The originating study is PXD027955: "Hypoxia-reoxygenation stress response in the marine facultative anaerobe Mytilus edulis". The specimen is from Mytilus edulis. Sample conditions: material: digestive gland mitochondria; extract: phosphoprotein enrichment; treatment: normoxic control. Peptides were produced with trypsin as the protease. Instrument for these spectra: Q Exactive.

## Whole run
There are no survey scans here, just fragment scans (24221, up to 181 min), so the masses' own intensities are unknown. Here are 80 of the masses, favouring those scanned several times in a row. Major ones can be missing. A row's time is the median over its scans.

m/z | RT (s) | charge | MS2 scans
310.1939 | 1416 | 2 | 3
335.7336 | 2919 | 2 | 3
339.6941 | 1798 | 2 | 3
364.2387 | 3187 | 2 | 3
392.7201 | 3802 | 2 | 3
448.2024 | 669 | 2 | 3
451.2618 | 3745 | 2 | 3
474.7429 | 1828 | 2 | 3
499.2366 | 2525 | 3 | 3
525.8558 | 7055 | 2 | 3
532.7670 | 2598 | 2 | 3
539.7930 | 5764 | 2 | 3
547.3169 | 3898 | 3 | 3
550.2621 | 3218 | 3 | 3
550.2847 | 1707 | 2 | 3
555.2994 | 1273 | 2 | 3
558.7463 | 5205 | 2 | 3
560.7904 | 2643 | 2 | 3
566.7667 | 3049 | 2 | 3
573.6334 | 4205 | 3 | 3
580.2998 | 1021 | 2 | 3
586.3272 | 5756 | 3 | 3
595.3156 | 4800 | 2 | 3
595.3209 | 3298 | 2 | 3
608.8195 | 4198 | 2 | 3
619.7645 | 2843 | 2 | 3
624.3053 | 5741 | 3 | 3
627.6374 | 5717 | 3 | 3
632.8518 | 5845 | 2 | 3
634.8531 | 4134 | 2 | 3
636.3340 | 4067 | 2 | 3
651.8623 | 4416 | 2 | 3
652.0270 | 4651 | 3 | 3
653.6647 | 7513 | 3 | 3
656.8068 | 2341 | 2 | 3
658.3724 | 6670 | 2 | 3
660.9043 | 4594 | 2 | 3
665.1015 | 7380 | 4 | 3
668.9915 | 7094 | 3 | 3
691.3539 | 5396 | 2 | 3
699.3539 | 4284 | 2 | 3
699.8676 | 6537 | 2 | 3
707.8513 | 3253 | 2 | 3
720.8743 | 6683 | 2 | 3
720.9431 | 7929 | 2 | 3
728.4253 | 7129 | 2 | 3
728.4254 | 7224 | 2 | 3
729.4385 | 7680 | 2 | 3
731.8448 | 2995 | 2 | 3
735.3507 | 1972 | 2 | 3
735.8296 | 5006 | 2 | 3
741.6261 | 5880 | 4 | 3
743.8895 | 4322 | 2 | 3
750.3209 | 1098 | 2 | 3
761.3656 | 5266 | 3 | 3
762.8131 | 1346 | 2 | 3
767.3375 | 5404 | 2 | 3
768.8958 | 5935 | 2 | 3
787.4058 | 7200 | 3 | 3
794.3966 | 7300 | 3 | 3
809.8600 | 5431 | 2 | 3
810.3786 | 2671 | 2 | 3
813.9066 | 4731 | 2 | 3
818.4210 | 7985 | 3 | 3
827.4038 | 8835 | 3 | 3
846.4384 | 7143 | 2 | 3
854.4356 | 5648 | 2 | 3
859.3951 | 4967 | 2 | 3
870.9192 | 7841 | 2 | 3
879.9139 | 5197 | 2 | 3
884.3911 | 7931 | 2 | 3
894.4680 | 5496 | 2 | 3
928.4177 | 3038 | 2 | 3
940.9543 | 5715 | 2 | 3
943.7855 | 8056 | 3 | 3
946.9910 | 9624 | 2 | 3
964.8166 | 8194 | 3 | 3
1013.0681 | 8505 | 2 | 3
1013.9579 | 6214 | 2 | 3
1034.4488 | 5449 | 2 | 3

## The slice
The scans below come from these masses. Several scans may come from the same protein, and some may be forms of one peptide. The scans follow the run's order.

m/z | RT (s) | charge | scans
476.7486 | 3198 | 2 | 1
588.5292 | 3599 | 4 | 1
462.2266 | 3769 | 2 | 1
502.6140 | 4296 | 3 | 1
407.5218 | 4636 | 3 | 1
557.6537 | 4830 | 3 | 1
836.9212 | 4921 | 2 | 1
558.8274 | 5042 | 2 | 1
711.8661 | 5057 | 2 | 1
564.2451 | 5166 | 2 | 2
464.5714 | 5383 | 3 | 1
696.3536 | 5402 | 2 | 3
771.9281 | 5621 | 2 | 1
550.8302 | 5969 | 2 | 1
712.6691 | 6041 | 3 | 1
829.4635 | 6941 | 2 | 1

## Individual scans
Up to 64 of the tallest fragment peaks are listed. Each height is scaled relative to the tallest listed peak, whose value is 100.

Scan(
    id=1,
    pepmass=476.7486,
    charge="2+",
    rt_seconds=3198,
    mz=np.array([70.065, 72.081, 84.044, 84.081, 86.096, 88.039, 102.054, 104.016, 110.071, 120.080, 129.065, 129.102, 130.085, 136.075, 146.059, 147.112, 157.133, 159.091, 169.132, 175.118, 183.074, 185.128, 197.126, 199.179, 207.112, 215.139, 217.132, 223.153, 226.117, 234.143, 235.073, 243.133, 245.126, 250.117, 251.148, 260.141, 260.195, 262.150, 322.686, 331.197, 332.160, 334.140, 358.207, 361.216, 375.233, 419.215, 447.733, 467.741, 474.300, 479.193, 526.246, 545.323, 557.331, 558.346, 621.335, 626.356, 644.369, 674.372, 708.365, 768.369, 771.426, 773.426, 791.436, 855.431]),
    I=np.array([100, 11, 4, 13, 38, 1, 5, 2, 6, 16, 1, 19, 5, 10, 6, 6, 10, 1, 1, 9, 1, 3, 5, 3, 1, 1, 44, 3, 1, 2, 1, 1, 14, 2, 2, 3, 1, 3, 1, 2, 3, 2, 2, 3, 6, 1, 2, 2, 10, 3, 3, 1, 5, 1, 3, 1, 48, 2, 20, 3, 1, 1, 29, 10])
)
Candidates:
#1 PFSM(ox)VLSR (confident)
Fragment assignments: 70.07 imm P, 72.08 imm V, 86.10 imm L/I, 120.08 imm F, 175.12 y1, 217.13 a2, 235.07 internal SM(ox), 245.13 b2, 262.15 y2, 332.16 b3, 334.14 internal SM(ox)V, 358.21 y3-NH3, 375.23 y3, 419.22 y7-H2O(2+), 467.74 prec-H2O(2+), 474.30 y4, 479.19 b4, 621.34 y5, 644.37 y6-CH4SO, 708.37 y6, 791.44 y7-CH4SO, 855.43 y7

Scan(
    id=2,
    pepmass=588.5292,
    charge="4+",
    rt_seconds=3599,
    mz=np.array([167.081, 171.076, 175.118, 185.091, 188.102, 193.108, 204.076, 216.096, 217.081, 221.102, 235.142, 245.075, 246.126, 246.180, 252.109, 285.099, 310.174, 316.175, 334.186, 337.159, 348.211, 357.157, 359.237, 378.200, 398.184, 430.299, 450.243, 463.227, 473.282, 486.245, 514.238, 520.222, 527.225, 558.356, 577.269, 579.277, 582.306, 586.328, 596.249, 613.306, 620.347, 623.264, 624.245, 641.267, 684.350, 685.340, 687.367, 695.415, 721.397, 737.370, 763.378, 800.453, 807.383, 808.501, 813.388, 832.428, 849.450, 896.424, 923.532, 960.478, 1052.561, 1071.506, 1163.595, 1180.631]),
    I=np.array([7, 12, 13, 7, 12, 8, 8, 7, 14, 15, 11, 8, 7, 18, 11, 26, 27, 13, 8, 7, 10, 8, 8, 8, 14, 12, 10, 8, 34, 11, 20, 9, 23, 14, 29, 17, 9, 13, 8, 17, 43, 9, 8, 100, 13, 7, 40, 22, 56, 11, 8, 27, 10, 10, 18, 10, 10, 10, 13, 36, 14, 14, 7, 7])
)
Candidates:
#1 HM(ox)LENPSTDEQEDIHQAIVK as its M+1 isotope (probable)
Fragment assignments: 221.10 b2-CH4SO, 246.18 y2, 285.10 b2, 334.19 b3-CH4SO, 337.16 internal HQA, 348.21 y6(2+), 398.18 b3, 430.30 y4, 450.24 internal IHQA, 463.23 b4-CH4SO, 527.23 b4, 558.36 y5, 577.27 b5-CH4SO, 582.31 y10-NH3(2+), 623.26 b5-H2O, 624.25 b5-NH3, 641.27 b5, 695.42 y6, 763.38 y13(2+), 808.50 y7, 923.53 y8, 1052.56 y9, 1163.60 y10-NH3, 1180.63 y10

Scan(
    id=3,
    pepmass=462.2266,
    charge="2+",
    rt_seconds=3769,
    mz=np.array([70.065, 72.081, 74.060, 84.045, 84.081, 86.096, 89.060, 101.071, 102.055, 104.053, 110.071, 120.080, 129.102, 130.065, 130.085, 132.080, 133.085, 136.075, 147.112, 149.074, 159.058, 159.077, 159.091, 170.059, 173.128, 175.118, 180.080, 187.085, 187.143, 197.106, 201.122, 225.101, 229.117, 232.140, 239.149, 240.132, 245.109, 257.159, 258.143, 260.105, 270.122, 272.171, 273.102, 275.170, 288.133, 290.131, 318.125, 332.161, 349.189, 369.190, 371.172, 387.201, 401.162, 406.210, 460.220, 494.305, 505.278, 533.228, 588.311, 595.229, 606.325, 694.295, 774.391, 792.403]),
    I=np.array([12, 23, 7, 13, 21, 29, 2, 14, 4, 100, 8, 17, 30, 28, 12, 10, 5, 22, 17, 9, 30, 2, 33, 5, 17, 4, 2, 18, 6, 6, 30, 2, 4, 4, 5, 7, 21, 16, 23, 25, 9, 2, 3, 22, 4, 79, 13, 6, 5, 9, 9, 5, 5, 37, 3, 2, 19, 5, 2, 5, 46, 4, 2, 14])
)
Candidates:
#1 MWTVMQK (confident)
Fragment assignments: 72.08 imm V, 74.06 imm T, 84.05 imm Q-NH3, 84.08 imm K-NH3, 101.07 imm Q, 104.05 imm M, 129.10 y1-H2O, 130.09 y1-NH3, 147.11 y1, 159.09 imm W, 173.13 internal TV-CO, 201.12 internal TV, 257.16 y2-H2O, 258.14 y2-NH3, 260.11 internal MQ, 270.12 internal WT-H2O, 275.17 y2, 288.13 internal WT, 290.13 a2, 318.13 b2, 332.16 internal TVM, 369.19 internal WTV-H2O, 387.20 internal WTV, 401.16 b3-H2O, 406.21 y3, 460.22 internal TVMQ, 505.28 y4, 588.31 y5-H2O, 606.33 y5, 774.39 y6-H2O, 792.40 y6

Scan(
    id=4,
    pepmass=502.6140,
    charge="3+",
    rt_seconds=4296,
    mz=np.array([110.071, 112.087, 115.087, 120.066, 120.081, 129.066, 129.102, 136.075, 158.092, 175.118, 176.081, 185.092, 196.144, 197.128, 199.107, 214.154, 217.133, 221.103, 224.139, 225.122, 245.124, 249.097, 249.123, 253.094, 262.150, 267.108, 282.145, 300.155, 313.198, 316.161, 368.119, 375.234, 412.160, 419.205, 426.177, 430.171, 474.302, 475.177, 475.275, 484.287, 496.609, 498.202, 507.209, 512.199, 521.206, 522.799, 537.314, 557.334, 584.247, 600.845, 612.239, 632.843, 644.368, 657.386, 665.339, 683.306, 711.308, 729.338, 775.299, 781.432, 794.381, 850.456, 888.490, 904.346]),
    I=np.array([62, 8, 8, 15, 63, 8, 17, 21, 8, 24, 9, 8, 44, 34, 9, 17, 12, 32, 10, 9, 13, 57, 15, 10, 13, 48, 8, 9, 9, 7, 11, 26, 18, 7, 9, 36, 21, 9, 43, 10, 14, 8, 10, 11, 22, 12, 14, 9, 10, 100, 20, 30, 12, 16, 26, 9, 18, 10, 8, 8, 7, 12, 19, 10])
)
Compared with scan 1, this peptide measures about 553.34 Da heavier. The peaks in common include that scan's y1, y2, y3 and y4.
Candidates:
#1 QLGVRPFSM(ox)VLSR (probable)
Fragment assignments: 112.09 imm R-NH3, 120.08 imm F, 158.09 y1-NH3, 175.12 y1, 214.15 a2, 224.14 b2-H2O, 225.12 b2-NH3, 245.12 y2-NH3, 262.15 y2, 282.15 b3-NH3, 313.20 internal GVR, 375.23 y3, 474.30 y4, 496.61 prec-H2O(3+), 537.31 b5-NH3, 600.85 y11-CH4SO(2+), 632.84 y11(2+), 644.37 y6-CH4SO, 781.43 b7-NH3, 888.49 y8-CH4SO

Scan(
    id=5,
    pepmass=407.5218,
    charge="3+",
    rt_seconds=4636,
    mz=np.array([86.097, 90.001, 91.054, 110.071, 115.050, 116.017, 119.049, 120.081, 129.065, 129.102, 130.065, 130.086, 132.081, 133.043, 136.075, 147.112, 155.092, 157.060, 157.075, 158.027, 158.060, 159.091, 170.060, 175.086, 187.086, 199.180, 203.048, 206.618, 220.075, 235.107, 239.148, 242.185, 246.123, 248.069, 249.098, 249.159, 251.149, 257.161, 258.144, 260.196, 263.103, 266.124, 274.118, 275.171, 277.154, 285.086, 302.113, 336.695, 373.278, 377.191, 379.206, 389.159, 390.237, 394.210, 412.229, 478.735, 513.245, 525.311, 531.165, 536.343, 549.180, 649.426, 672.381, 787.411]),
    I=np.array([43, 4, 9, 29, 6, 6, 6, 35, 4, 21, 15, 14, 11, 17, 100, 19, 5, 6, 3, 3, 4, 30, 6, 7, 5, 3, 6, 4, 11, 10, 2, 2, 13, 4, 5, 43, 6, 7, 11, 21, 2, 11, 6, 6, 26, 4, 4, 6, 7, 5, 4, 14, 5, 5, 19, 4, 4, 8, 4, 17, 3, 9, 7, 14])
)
Candidates:
#1 C(cam)SWDFLHQK (confident)
Fragment assignments: 86.10 imm L/I, 110.07 imm H, 120.08 imm F, 129.10 y1-H2O, 130.09 y1-NH3, 133.04 a1, 147.11 y1, 159.09 imm W, 206.62 y3(2+), 220.08 a2, 248.07 b2, 257.16 y2-H2O, 258.14 y2-NH3, 275.17 y2, 336.70 y5(2+), 379.21 internal LHQ, 394.21 y6(2+), 412.23 y3, 478.74 y7-NH3(2+), 513.25 internal DFLH, 525.31 y4, 531.17 b4-H2O, 549.18 b4, 672.38 y5, 787.41 y6

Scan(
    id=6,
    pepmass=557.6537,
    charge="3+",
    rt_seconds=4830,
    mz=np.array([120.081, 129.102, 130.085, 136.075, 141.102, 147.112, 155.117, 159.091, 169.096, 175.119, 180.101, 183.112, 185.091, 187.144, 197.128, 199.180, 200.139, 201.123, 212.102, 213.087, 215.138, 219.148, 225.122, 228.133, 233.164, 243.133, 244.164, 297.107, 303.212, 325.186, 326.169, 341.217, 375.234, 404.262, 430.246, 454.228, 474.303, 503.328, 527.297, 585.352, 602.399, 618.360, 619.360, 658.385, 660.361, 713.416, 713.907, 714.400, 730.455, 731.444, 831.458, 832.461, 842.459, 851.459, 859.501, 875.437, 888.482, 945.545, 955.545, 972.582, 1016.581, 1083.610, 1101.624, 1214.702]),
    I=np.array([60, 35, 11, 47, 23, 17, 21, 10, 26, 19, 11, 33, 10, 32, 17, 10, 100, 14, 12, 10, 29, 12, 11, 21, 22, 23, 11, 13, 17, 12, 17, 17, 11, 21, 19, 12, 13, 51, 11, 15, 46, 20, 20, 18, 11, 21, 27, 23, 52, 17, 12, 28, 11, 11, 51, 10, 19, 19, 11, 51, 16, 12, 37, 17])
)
Candidates:
#1 NLQTLELEQVVTRK (confident)
Fragment assignments: 129.10 y1-H2O, 130.09 y1-NH3, 147.11 y1, 183.11 internal VT-H2O, 187.14 internal TL-CO, 197.13 internal TL-H2O, 200.14 a2, 201.12 internal VT, 215.14 internal TL, 225.12 internal LE-H2O, 228.13 b2, 243.13 internal LE, 303.21 y2, 404.26 y3, 430.25 y7(2+), 503.33 y4, 602.40 y5, 658.39 y11(2+), 713.42 y12-H2O(2+), 713.91 y12-NH3(2+), 730.46 y6, 842.46 y7-NH3, 859.50 y7, 955.55 y8-NH3, 972.58 y8, 1083.61 y9-H2O, 1101.62 y9, 1214.70 y10

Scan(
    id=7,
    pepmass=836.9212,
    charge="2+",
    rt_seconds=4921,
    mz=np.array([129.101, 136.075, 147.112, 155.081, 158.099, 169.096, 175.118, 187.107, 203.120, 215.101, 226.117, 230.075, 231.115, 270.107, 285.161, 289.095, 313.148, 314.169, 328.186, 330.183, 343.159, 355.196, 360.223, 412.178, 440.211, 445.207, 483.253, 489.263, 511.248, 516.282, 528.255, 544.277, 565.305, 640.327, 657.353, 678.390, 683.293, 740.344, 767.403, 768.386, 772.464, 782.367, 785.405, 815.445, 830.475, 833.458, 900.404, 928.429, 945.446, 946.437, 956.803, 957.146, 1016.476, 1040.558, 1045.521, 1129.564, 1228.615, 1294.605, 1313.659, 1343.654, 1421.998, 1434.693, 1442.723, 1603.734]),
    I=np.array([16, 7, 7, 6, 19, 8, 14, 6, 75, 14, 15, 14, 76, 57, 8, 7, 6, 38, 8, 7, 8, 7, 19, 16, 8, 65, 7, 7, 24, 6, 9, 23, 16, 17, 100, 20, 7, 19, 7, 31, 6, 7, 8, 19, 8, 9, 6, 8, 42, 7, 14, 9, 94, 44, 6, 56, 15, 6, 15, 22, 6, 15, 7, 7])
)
Candidates:
#1 MVVDVIAC(cam)QPAENVK (confident)
Fragment assignments: 129.10 y1-H2O, 147.11 y1, 169.10 internal PA, 187.11 internal VD-CO, 203.12 a2, 215.10 internal VD, 226.12 internal QP, 231.12 b2, 289.10 internal C(cam)Q, 314.17 internal VVD, 328.19 internal DVI, 330.18 b3, 343.16 internal ENV, 360.22 y3, 412.18 internal PAEN, 445.21 b4, 489.26 y4, 511.25 internal PAENV, 516.28 a5, 544.28 b5, 640.33 y6-NH3, 657.35 b6, 767.40 y7-H2O, 768.39 y7-NH3, 785.41 y7, 928.43 y8-NH3, 945.45 y8, 1016.48 b9, 1129.56 y10, 1228.62 y11, 1343.65 y12, 1442.72 y13

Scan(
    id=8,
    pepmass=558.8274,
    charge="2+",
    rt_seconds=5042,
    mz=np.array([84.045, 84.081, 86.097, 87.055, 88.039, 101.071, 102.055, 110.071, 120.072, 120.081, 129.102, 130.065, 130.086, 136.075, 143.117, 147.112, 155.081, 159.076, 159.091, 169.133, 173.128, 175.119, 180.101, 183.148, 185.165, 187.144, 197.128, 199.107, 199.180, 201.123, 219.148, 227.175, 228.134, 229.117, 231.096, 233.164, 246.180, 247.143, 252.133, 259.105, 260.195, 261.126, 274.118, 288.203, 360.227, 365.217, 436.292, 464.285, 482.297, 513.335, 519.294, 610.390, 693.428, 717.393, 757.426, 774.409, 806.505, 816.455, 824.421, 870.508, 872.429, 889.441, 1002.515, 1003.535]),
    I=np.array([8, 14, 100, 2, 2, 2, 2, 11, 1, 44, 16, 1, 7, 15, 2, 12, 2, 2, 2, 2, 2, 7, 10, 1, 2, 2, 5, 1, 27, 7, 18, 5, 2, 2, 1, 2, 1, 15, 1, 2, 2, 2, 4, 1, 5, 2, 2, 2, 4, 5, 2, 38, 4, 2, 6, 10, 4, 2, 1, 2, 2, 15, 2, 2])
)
Candidates:
#1 VFLM(ox)PPGLVK (confident)
Fragment assignments: 84.08 imm K-NH3, 86.10 imm L/I, 120.08 imm F, 129.10 y1-H2O, 130.09 y1-NH3, 147.11 y1, 155.08 internal PG, 219.15 a2, 246.18 y2, 247.14 b2, 252.13 internal PPG, 261.13 internal LM(ox), 360.23 b3, 365.22 internal PPGL, 464.29 internal PPGLV, 513.34 y5, 610.39 y6, 693.43 y7-CH4SO, 757.43 y7, 870.51 y8

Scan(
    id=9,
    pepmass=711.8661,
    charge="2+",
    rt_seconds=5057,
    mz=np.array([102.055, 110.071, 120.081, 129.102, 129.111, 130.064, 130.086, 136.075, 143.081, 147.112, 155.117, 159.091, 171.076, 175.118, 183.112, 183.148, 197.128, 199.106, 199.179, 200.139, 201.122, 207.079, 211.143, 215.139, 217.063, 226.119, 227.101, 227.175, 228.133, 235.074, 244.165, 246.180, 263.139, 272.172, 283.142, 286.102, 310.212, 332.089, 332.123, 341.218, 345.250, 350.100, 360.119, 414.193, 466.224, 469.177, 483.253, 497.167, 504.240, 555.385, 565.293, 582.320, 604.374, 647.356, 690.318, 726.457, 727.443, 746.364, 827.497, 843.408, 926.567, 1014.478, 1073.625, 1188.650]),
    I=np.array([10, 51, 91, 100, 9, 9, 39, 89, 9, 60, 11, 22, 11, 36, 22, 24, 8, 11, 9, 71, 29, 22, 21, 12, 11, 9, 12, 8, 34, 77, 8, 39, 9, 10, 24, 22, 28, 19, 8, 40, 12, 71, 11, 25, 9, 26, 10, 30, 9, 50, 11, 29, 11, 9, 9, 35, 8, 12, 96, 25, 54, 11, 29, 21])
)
Candidates:
#1 M(ox)SDFVTGNPLVVK (confident)
Fragment assignments: 120.08 imm F, 129.10 y1-H2O, 130.09 y1-NH3, 147.11 y1, 171.08 b2-CH4SO, 183.11 internal VT-H2O, 183.15 internal PL-CO, 201.12 internal VT, 207.08 a2, 211.14 internal PL, 217.06 b2-H2O, 235.07 b2, 246.18 y2, 286.10 b3-CH4SO, 310.21 internal PLV, 332.09 b3-H2O, 345.25 y3, 350.10 b3, 469.18 a4, 497.17 b4, 555.39 y5, 726.46 y7, 827.50 y8, 926.57 y9, 1073.63 y10, 1188.65 y11

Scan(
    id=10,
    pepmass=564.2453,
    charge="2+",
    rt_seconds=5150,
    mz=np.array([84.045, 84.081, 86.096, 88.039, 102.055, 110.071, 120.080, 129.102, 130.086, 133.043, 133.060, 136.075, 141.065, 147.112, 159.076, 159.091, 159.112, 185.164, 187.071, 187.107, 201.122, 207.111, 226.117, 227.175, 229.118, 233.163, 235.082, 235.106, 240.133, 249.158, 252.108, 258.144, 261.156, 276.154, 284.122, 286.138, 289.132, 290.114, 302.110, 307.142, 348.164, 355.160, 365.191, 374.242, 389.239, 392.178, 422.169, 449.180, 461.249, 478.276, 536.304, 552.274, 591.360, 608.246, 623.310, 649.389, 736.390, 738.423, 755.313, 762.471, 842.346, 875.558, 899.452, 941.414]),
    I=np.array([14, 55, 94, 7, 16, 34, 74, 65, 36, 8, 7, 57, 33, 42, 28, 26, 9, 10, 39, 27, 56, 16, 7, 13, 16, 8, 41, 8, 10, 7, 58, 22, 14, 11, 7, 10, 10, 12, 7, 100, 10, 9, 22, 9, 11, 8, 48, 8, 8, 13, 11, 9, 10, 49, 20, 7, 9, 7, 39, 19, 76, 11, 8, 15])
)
Candidates:
#1 ADVSFWDC(cam)K (confident)
Fragment assignments: 84.08 imm K-NH3, 88.04 imm D, 120.08 imm F, 129.10 y1-H2O, 130.09 y1-NH3, 133.04 imm C(cam), 147.11 y1, 159.08 a2, 159.09 imm W, 159.11 internal VS-CO, 187.07 b2, 187.11 internal VS, 207.11 internal SF-CO, 235.11 internal SF, 258.14 a3, 286.14 b3, 289.13 y2-H2O, 290.11 y2-NH3, 302.11 internal WD, 307.14 y2, 355.16 b4-H2O, 422.17 y3, 449.18 internal FWD, 608.25 y4, 755.31 y5, 842.35 y6, 941.41 y7
Probably co-isolated: NHILLFLEK [z=2] - 252.11 b2, 276.15 y2, 365.19 b3, 389.24 y3, 478.28 b4, 536.30 y4, 591.36 b5, 649.39 y5, 738.42 b6, 762.47 y6, 875.56 y7

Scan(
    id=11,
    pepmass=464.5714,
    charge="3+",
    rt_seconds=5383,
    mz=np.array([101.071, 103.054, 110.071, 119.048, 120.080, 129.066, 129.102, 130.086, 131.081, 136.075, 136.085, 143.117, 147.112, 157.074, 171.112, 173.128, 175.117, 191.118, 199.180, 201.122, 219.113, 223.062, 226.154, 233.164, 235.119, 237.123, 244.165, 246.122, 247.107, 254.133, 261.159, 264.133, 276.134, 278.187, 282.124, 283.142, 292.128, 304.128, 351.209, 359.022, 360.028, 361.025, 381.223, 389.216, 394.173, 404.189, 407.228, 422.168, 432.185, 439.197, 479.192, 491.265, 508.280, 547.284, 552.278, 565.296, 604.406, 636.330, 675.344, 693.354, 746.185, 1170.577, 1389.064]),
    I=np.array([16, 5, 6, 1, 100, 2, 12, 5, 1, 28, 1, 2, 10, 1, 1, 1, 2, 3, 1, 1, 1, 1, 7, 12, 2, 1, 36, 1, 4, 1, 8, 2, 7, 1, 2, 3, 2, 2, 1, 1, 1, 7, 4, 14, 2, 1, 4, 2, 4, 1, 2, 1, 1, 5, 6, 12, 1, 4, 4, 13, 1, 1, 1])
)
Candidates:
#1 LFQYFGAGTYPK (confident)
Fragment assignments: 101.07 imm Q, 120.08 imm F, 129.07 internal GA, 129.10 y1-H2O, 130.09 y1-NH3, 136.08 imm Y, 147.11 y1, 226.15 y2-H2O, 233.16 a2, 244.17 y2, 261.16 b2, 264.13 internal QY-CO, 276.13 internal FQ, 292.13 internal QY, 389.22 b3, 407.23 y3, 439.20 internal FQY, 547.28 y5-H2O, 552.28 b4, 565.30 y5, 636.33 y6, 675.34 y7-H2O, 693.35 y7

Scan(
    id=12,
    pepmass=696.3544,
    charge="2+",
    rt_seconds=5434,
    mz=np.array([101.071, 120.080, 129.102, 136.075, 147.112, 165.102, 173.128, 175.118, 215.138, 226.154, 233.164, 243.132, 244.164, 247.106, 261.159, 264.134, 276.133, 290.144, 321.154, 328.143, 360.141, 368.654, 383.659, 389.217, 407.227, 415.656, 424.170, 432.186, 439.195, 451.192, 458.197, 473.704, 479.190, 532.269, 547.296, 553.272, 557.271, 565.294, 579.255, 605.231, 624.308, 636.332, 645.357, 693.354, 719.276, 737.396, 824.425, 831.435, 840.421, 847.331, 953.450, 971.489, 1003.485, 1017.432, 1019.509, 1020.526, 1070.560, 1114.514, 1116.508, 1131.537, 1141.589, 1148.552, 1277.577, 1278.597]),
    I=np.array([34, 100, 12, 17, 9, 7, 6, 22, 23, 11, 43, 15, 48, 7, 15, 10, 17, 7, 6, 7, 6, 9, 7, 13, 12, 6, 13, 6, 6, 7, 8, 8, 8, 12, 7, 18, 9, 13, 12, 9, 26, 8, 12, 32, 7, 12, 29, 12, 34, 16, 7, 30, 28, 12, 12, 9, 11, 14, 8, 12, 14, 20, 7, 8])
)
The same neutral mass as scan 11, in a different charge state. Recurring here: scan 11's b2, b3, y1, y2, y3, y5, y6 and y7.
Candidates:
#1 LFQYFGAGTYPK (confident)
Fragment assignments: 101.07 imm Q, 120.08 imm F, 129.10 y1-H2O, 136.08 imm Y, 147.11 y1, 226.15 y2-H2O, 233.16 a2, 244.16 y2, 261.16 b2, 276.13 internal FQ, 389.22 b3, 407.23 y3, 439.20 internal FQY, 557.27 y10-H2O(2+), 565.29 y5, 636.33 y6, 693.35 y7, 840.42 y8, 1003.49 y9, 1114.51 y10-NH3, 1131.54 y10
Probably co-isolated: GREDM(ox)NQVAVFSLATNYR [z=3] - 175.12 y1, 458.20 b4, 553.27 y4, 605.23 b5, 624.31 y5, 719.28 b6, 737.40 y6, 824.43 y7, 847.33 b7, 971.49 y8, 1017.43 b9, 1070.56 y9, 1116.51 b10, 1141.59 y10

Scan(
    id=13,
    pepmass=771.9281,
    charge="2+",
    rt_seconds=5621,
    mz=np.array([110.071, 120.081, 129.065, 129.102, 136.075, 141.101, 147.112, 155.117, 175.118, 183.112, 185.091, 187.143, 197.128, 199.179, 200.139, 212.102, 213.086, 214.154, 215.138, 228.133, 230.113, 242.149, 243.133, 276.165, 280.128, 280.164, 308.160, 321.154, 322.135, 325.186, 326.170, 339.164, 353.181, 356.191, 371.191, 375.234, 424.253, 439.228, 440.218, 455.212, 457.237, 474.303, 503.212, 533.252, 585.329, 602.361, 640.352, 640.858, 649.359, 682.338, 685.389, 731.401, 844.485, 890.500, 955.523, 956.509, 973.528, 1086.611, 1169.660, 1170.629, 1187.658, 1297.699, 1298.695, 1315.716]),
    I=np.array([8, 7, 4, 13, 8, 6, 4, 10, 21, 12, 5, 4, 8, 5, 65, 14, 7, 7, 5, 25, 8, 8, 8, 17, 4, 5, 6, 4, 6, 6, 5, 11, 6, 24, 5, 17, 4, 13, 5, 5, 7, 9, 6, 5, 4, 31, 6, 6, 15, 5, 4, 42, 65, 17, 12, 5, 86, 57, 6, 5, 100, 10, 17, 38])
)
Compared with scan 6, the neutral mass is about 128.10 Da lighter. Shared peaks include that scan's b2. Shifted by that mass: scan 6's y2 to 175.12 (y1 here), y3 to 276.17 (y2 here), y4 to 375.23 (y3 here), y5 to 474.30 (y4 here), y6 to 602.36 (y5 here).
Candidates:
#1 NLQTLELEQVVTR (confident)
Fragment assignments: 175.12 y1, 187.14 internal TL-CO, 197.13 internal TL-H2O, 200.14 a2, 212.10 internal QT-H2O, 214.15 internal LQ-CO, 215.14 internal TL, 228.13 b2, 230.11 internal QT, 242.15 internal LQ, 243.13 internal LE, 276.17 y2, 339.16 b3-NH3, 353.18 internal LEQ-H2O, 356.19 b3, 371.19 internal LEQ, 375.23 y3, 439.23 b4-H2O, 457.24 b4, 474.30 y4, 585.33 y5-NH3, 602.36 y5, 649.36 y11-H2O(2+), 682.34 b6-NH3, 731.40 y6, 844.49 y7, 955.52 y8-H2O, 956.51 y8-NH3, 973.53 y8, 1086.61 y9, 1170.63 y10-NH3, 1187.66 y10, 1297.70 y11-H2O, 1298.70 y11-NH3, 1315.72 y11

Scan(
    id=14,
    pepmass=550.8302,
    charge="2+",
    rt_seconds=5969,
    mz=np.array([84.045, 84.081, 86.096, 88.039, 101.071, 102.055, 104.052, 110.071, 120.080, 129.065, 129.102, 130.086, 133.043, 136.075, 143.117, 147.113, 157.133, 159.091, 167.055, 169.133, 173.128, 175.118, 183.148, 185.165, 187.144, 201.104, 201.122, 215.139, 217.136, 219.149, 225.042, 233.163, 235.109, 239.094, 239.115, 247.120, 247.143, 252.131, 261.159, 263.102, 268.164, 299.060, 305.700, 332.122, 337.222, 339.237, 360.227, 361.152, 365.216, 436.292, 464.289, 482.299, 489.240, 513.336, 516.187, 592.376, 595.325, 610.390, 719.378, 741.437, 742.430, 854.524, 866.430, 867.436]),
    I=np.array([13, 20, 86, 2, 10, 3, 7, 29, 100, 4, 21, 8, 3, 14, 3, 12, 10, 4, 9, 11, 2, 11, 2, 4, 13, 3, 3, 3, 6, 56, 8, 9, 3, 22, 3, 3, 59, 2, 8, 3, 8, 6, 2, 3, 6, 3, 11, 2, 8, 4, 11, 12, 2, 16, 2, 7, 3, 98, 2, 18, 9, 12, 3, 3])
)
Compared with scan 8, this peptide measures about 15.99 Da lighter. Shared peaks include that scan's b2, b3, y1, y5 and y6. Shifted by that mass: that scan's y7 to 741.44, y8 to 854.52.
Candidates:
#1 VFLMPPGLVK (confident)
Fragment assignments: 84.08 imm K-NH3, 86.10 imm L/I, 104.05 imm M, 120.08 imm F, 129.10 y1-H2O, 130.09 y1-NH3, 147.11 y1, 219.15 a2, 233.16 internal FL-CO, 247.14 b2, 261.16 internal FL, 268.16 internal PGL, 305.70 y6(2+), 360.23 b3, 365.22 internal PPGL, 464.29 internal PPGLV, 513.34 y5, 610.39 y6, 741.44 y7, 854.52 y8

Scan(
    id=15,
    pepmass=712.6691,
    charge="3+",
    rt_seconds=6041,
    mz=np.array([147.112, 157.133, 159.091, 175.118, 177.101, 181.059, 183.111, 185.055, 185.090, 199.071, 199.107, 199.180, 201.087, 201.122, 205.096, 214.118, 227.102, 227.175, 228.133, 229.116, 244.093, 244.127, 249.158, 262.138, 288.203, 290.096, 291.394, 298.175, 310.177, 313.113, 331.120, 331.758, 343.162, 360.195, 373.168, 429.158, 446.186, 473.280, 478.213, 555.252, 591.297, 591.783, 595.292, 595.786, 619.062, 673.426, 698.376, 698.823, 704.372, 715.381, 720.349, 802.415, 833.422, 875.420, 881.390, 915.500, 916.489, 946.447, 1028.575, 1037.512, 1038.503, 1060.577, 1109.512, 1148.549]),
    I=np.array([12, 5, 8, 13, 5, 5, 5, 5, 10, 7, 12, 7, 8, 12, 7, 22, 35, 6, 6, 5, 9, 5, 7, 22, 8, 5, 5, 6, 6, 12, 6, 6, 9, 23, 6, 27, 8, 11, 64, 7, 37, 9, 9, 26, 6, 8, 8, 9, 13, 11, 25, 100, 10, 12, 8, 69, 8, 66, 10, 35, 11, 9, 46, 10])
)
Candidates:
#1 VNESLPESDQGFEIISEDK (confident)
Fragment assignments: 147.11 y1, 214.12 b2, 244.13 y2-H2O, 262.14 y2, 298.18 internal SLP, 343.16 b3, 373.17 y3-H2O, 429.16 internal PESD, 478.21 y4, 591.30 y5, 833.42 y7, 1037.51 y9, 1148.55 y10-NH3
Probably co-isolated: AEIKYDPEYILSNQIANR [z=3] - 175.12 y1, 201.09 b2, 360.20 y3, 473.28 y4, 715.38 y6, 720.35 b6, 802.42 y7, 915.50 y8, 946.45 b8, 1028.58 y9, 1109.51 b9

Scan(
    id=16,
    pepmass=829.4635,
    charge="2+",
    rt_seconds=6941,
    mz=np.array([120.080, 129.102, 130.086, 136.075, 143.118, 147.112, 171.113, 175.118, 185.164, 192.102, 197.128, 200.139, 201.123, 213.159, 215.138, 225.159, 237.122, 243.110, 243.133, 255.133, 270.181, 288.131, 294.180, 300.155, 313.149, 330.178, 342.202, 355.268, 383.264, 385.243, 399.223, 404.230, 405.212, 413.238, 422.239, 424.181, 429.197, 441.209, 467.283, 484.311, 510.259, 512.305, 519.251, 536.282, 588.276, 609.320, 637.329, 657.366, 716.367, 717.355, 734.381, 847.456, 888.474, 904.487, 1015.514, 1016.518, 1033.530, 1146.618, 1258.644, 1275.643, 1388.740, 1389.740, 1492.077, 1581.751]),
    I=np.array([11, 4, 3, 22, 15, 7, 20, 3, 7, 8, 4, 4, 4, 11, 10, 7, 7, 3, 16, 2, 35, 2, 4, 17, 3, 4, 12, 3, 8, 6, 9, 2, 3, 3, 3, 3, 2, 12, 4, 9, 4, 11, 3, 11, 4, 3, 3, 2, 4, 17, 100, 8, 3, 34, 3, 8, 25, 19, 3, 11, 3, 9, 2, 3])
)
Candidates:
#1 GIVLEIEGLPTNQFK (confident)
Fragment assignments: 120.08 imm F, 129.10 y1-H2O, 130.09 y1-NH3, 143.12 a2, 147.11 y1, 171.11 b2, 185.16 internal IV-CO, 213.16 internal IV, 215.14 internal LE-CO, 243.11 internal NQ, 243.13 internal LE, 270.18 b3, 294.18 y2, 300.16 internal IEG, 313.15 internal PTN, 342.20 internal VLE, 355.27 a4, 383.26 b4, 404.23 y3-H2O, 405.21 y3-NH3, 413.24 internal IEGL, 422.24 y3, 429.20 internal EIEG, 441.21 internal PTNQ, 484.31 a5, 512.31 b5, 519.25 y4-NH3, 536.28 y4, 588.28 internal PTNQF, 637.33 y5, 716.37 y6-H2O, 717.36 y6-NH3, 734.38 y6, 904.49 y8, 1015.51 y9-H2O, 1033.53 y9, 1146.62 y10, 1275.64 y11, 1388.74 y12

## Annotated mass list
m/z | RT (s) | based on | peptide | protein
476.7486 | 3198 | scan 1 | PFSM(ox)VLSR | ATPeF0F (A0A8S3V6D8)
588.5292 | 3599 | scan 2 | HM(ox)LENPSTDEQEDIHQAIVK as its M+1 isotope | Ras GTPase-activating-like protein IQGAP1,Ras GTPase-activating-like protein IQGAP3,Ras GTPase-activating-like protein IQGAP2 (A0A8S3S8P5)
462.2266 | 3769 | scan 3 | MWTVMQK | ATPeF0F (A0A8S3V6D8)
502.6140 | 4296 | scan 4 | QLGVRPFSM(ox)VLSR | ATPeF0F (A0A8S3V6D8)
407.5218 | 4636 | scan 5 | C(cam)SWDFLHQK | SMP-LTD domain-containing protein (A0A8S3SA73)
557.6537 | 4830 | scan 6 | NLQTLELEQVVTRK | Ras GTPase-activating-like protein IQGAP1,Ras GTPase-activating-like protein IQGAP3,Ras GTPase-activating-like protein IQGAP2 (A0A8S3S8P5)
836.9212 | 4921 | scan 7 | MVVDVIAC(cam)QPAENVK | Ras GTPase-activating-like protein IQGAP1,Ras GTPase-activating-like protein IQGAP3,Ras GTPase-activating-like protein IQGAP2 (A0A8S3S8P5)
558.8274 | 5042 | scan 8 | VFLM(ox)PPGLVK | SMP-LTD domain-containing protein (A0A8S3SA73)
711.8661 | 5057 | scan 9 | M(ox)SDFVTGNPLVVK | Ras GTPase-activating-like protein IQGAP1,Ras GTPase-activating-like protein IQGAP3,Ras GTPase-activating-like protein IQGAP2 (A0A8S3S8P5)
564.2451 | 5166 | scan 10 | ADVSFWDC(cam)K | ATPeF0F (A0A8S3V6D8)
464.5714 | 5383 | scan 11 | LFQYFGAGTYPK | ATPeF0F (A0A8S3V6D8)
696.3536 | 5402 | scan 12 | LFQYFGAGTYPK | ATPeF0F (A0A8S3V6D8)
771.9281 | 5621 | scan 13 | NLQTLELEQVVTR | Ras GTPase-activating-like protein IQGAP1,Ras GTPase-activating-like protein IQGAP3,Ras GTPase-activating-like protein IQGAP2 (A0A8S3S8P5)
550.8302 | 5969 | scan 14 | VFLMPPGLVK | SMP-LTD domain-containing protein (A0A8S3SA73)
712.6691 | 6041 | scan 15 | VNESLPESDQGFEIISEDK | SMP-LTD domain-containing protein (A0A8S3SA73)
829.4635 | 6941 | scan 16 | GIVLEIEGLPTNQFK | Ras GTPase-activating-like protein IQGAP1,Ras GTPase-activating-like protein IQGAP3,Ras GTPase-activating-like protein IQGAP2 (A0A8S3S8P5)

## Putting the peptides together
- Scans 1, 3, 4, 10, 11 and 12: 5 peptides of ATPeF0F (MEDL_62104, A0A8S3V6D8). These scans cover residues 90-101, 120-128, 140-152 and 154-160 of its 199 residues.
- Scans 2, 6, 7, 9, 13 and 16: 6 peptides of Ras GTPase-activating-like protein IQGAP1,Ras GTPase-activating-like protein IQGAP3,Ras GTPase-activating-like protein IQGAP2 (MEDL_30399, A0A8S3S8P5). These scans cover residues 824-836, 1158-1192, 1233-1246 and 1347-1361 of its 1441 residues.
- Scans 5, 8, 14 and 15: 3 peptides of SMP-LTD domain-containing protein (MEDL_28915, A0A8S3SA73). These scans cover residues 514-523, 544-562 and 713-721 of its 842 residues.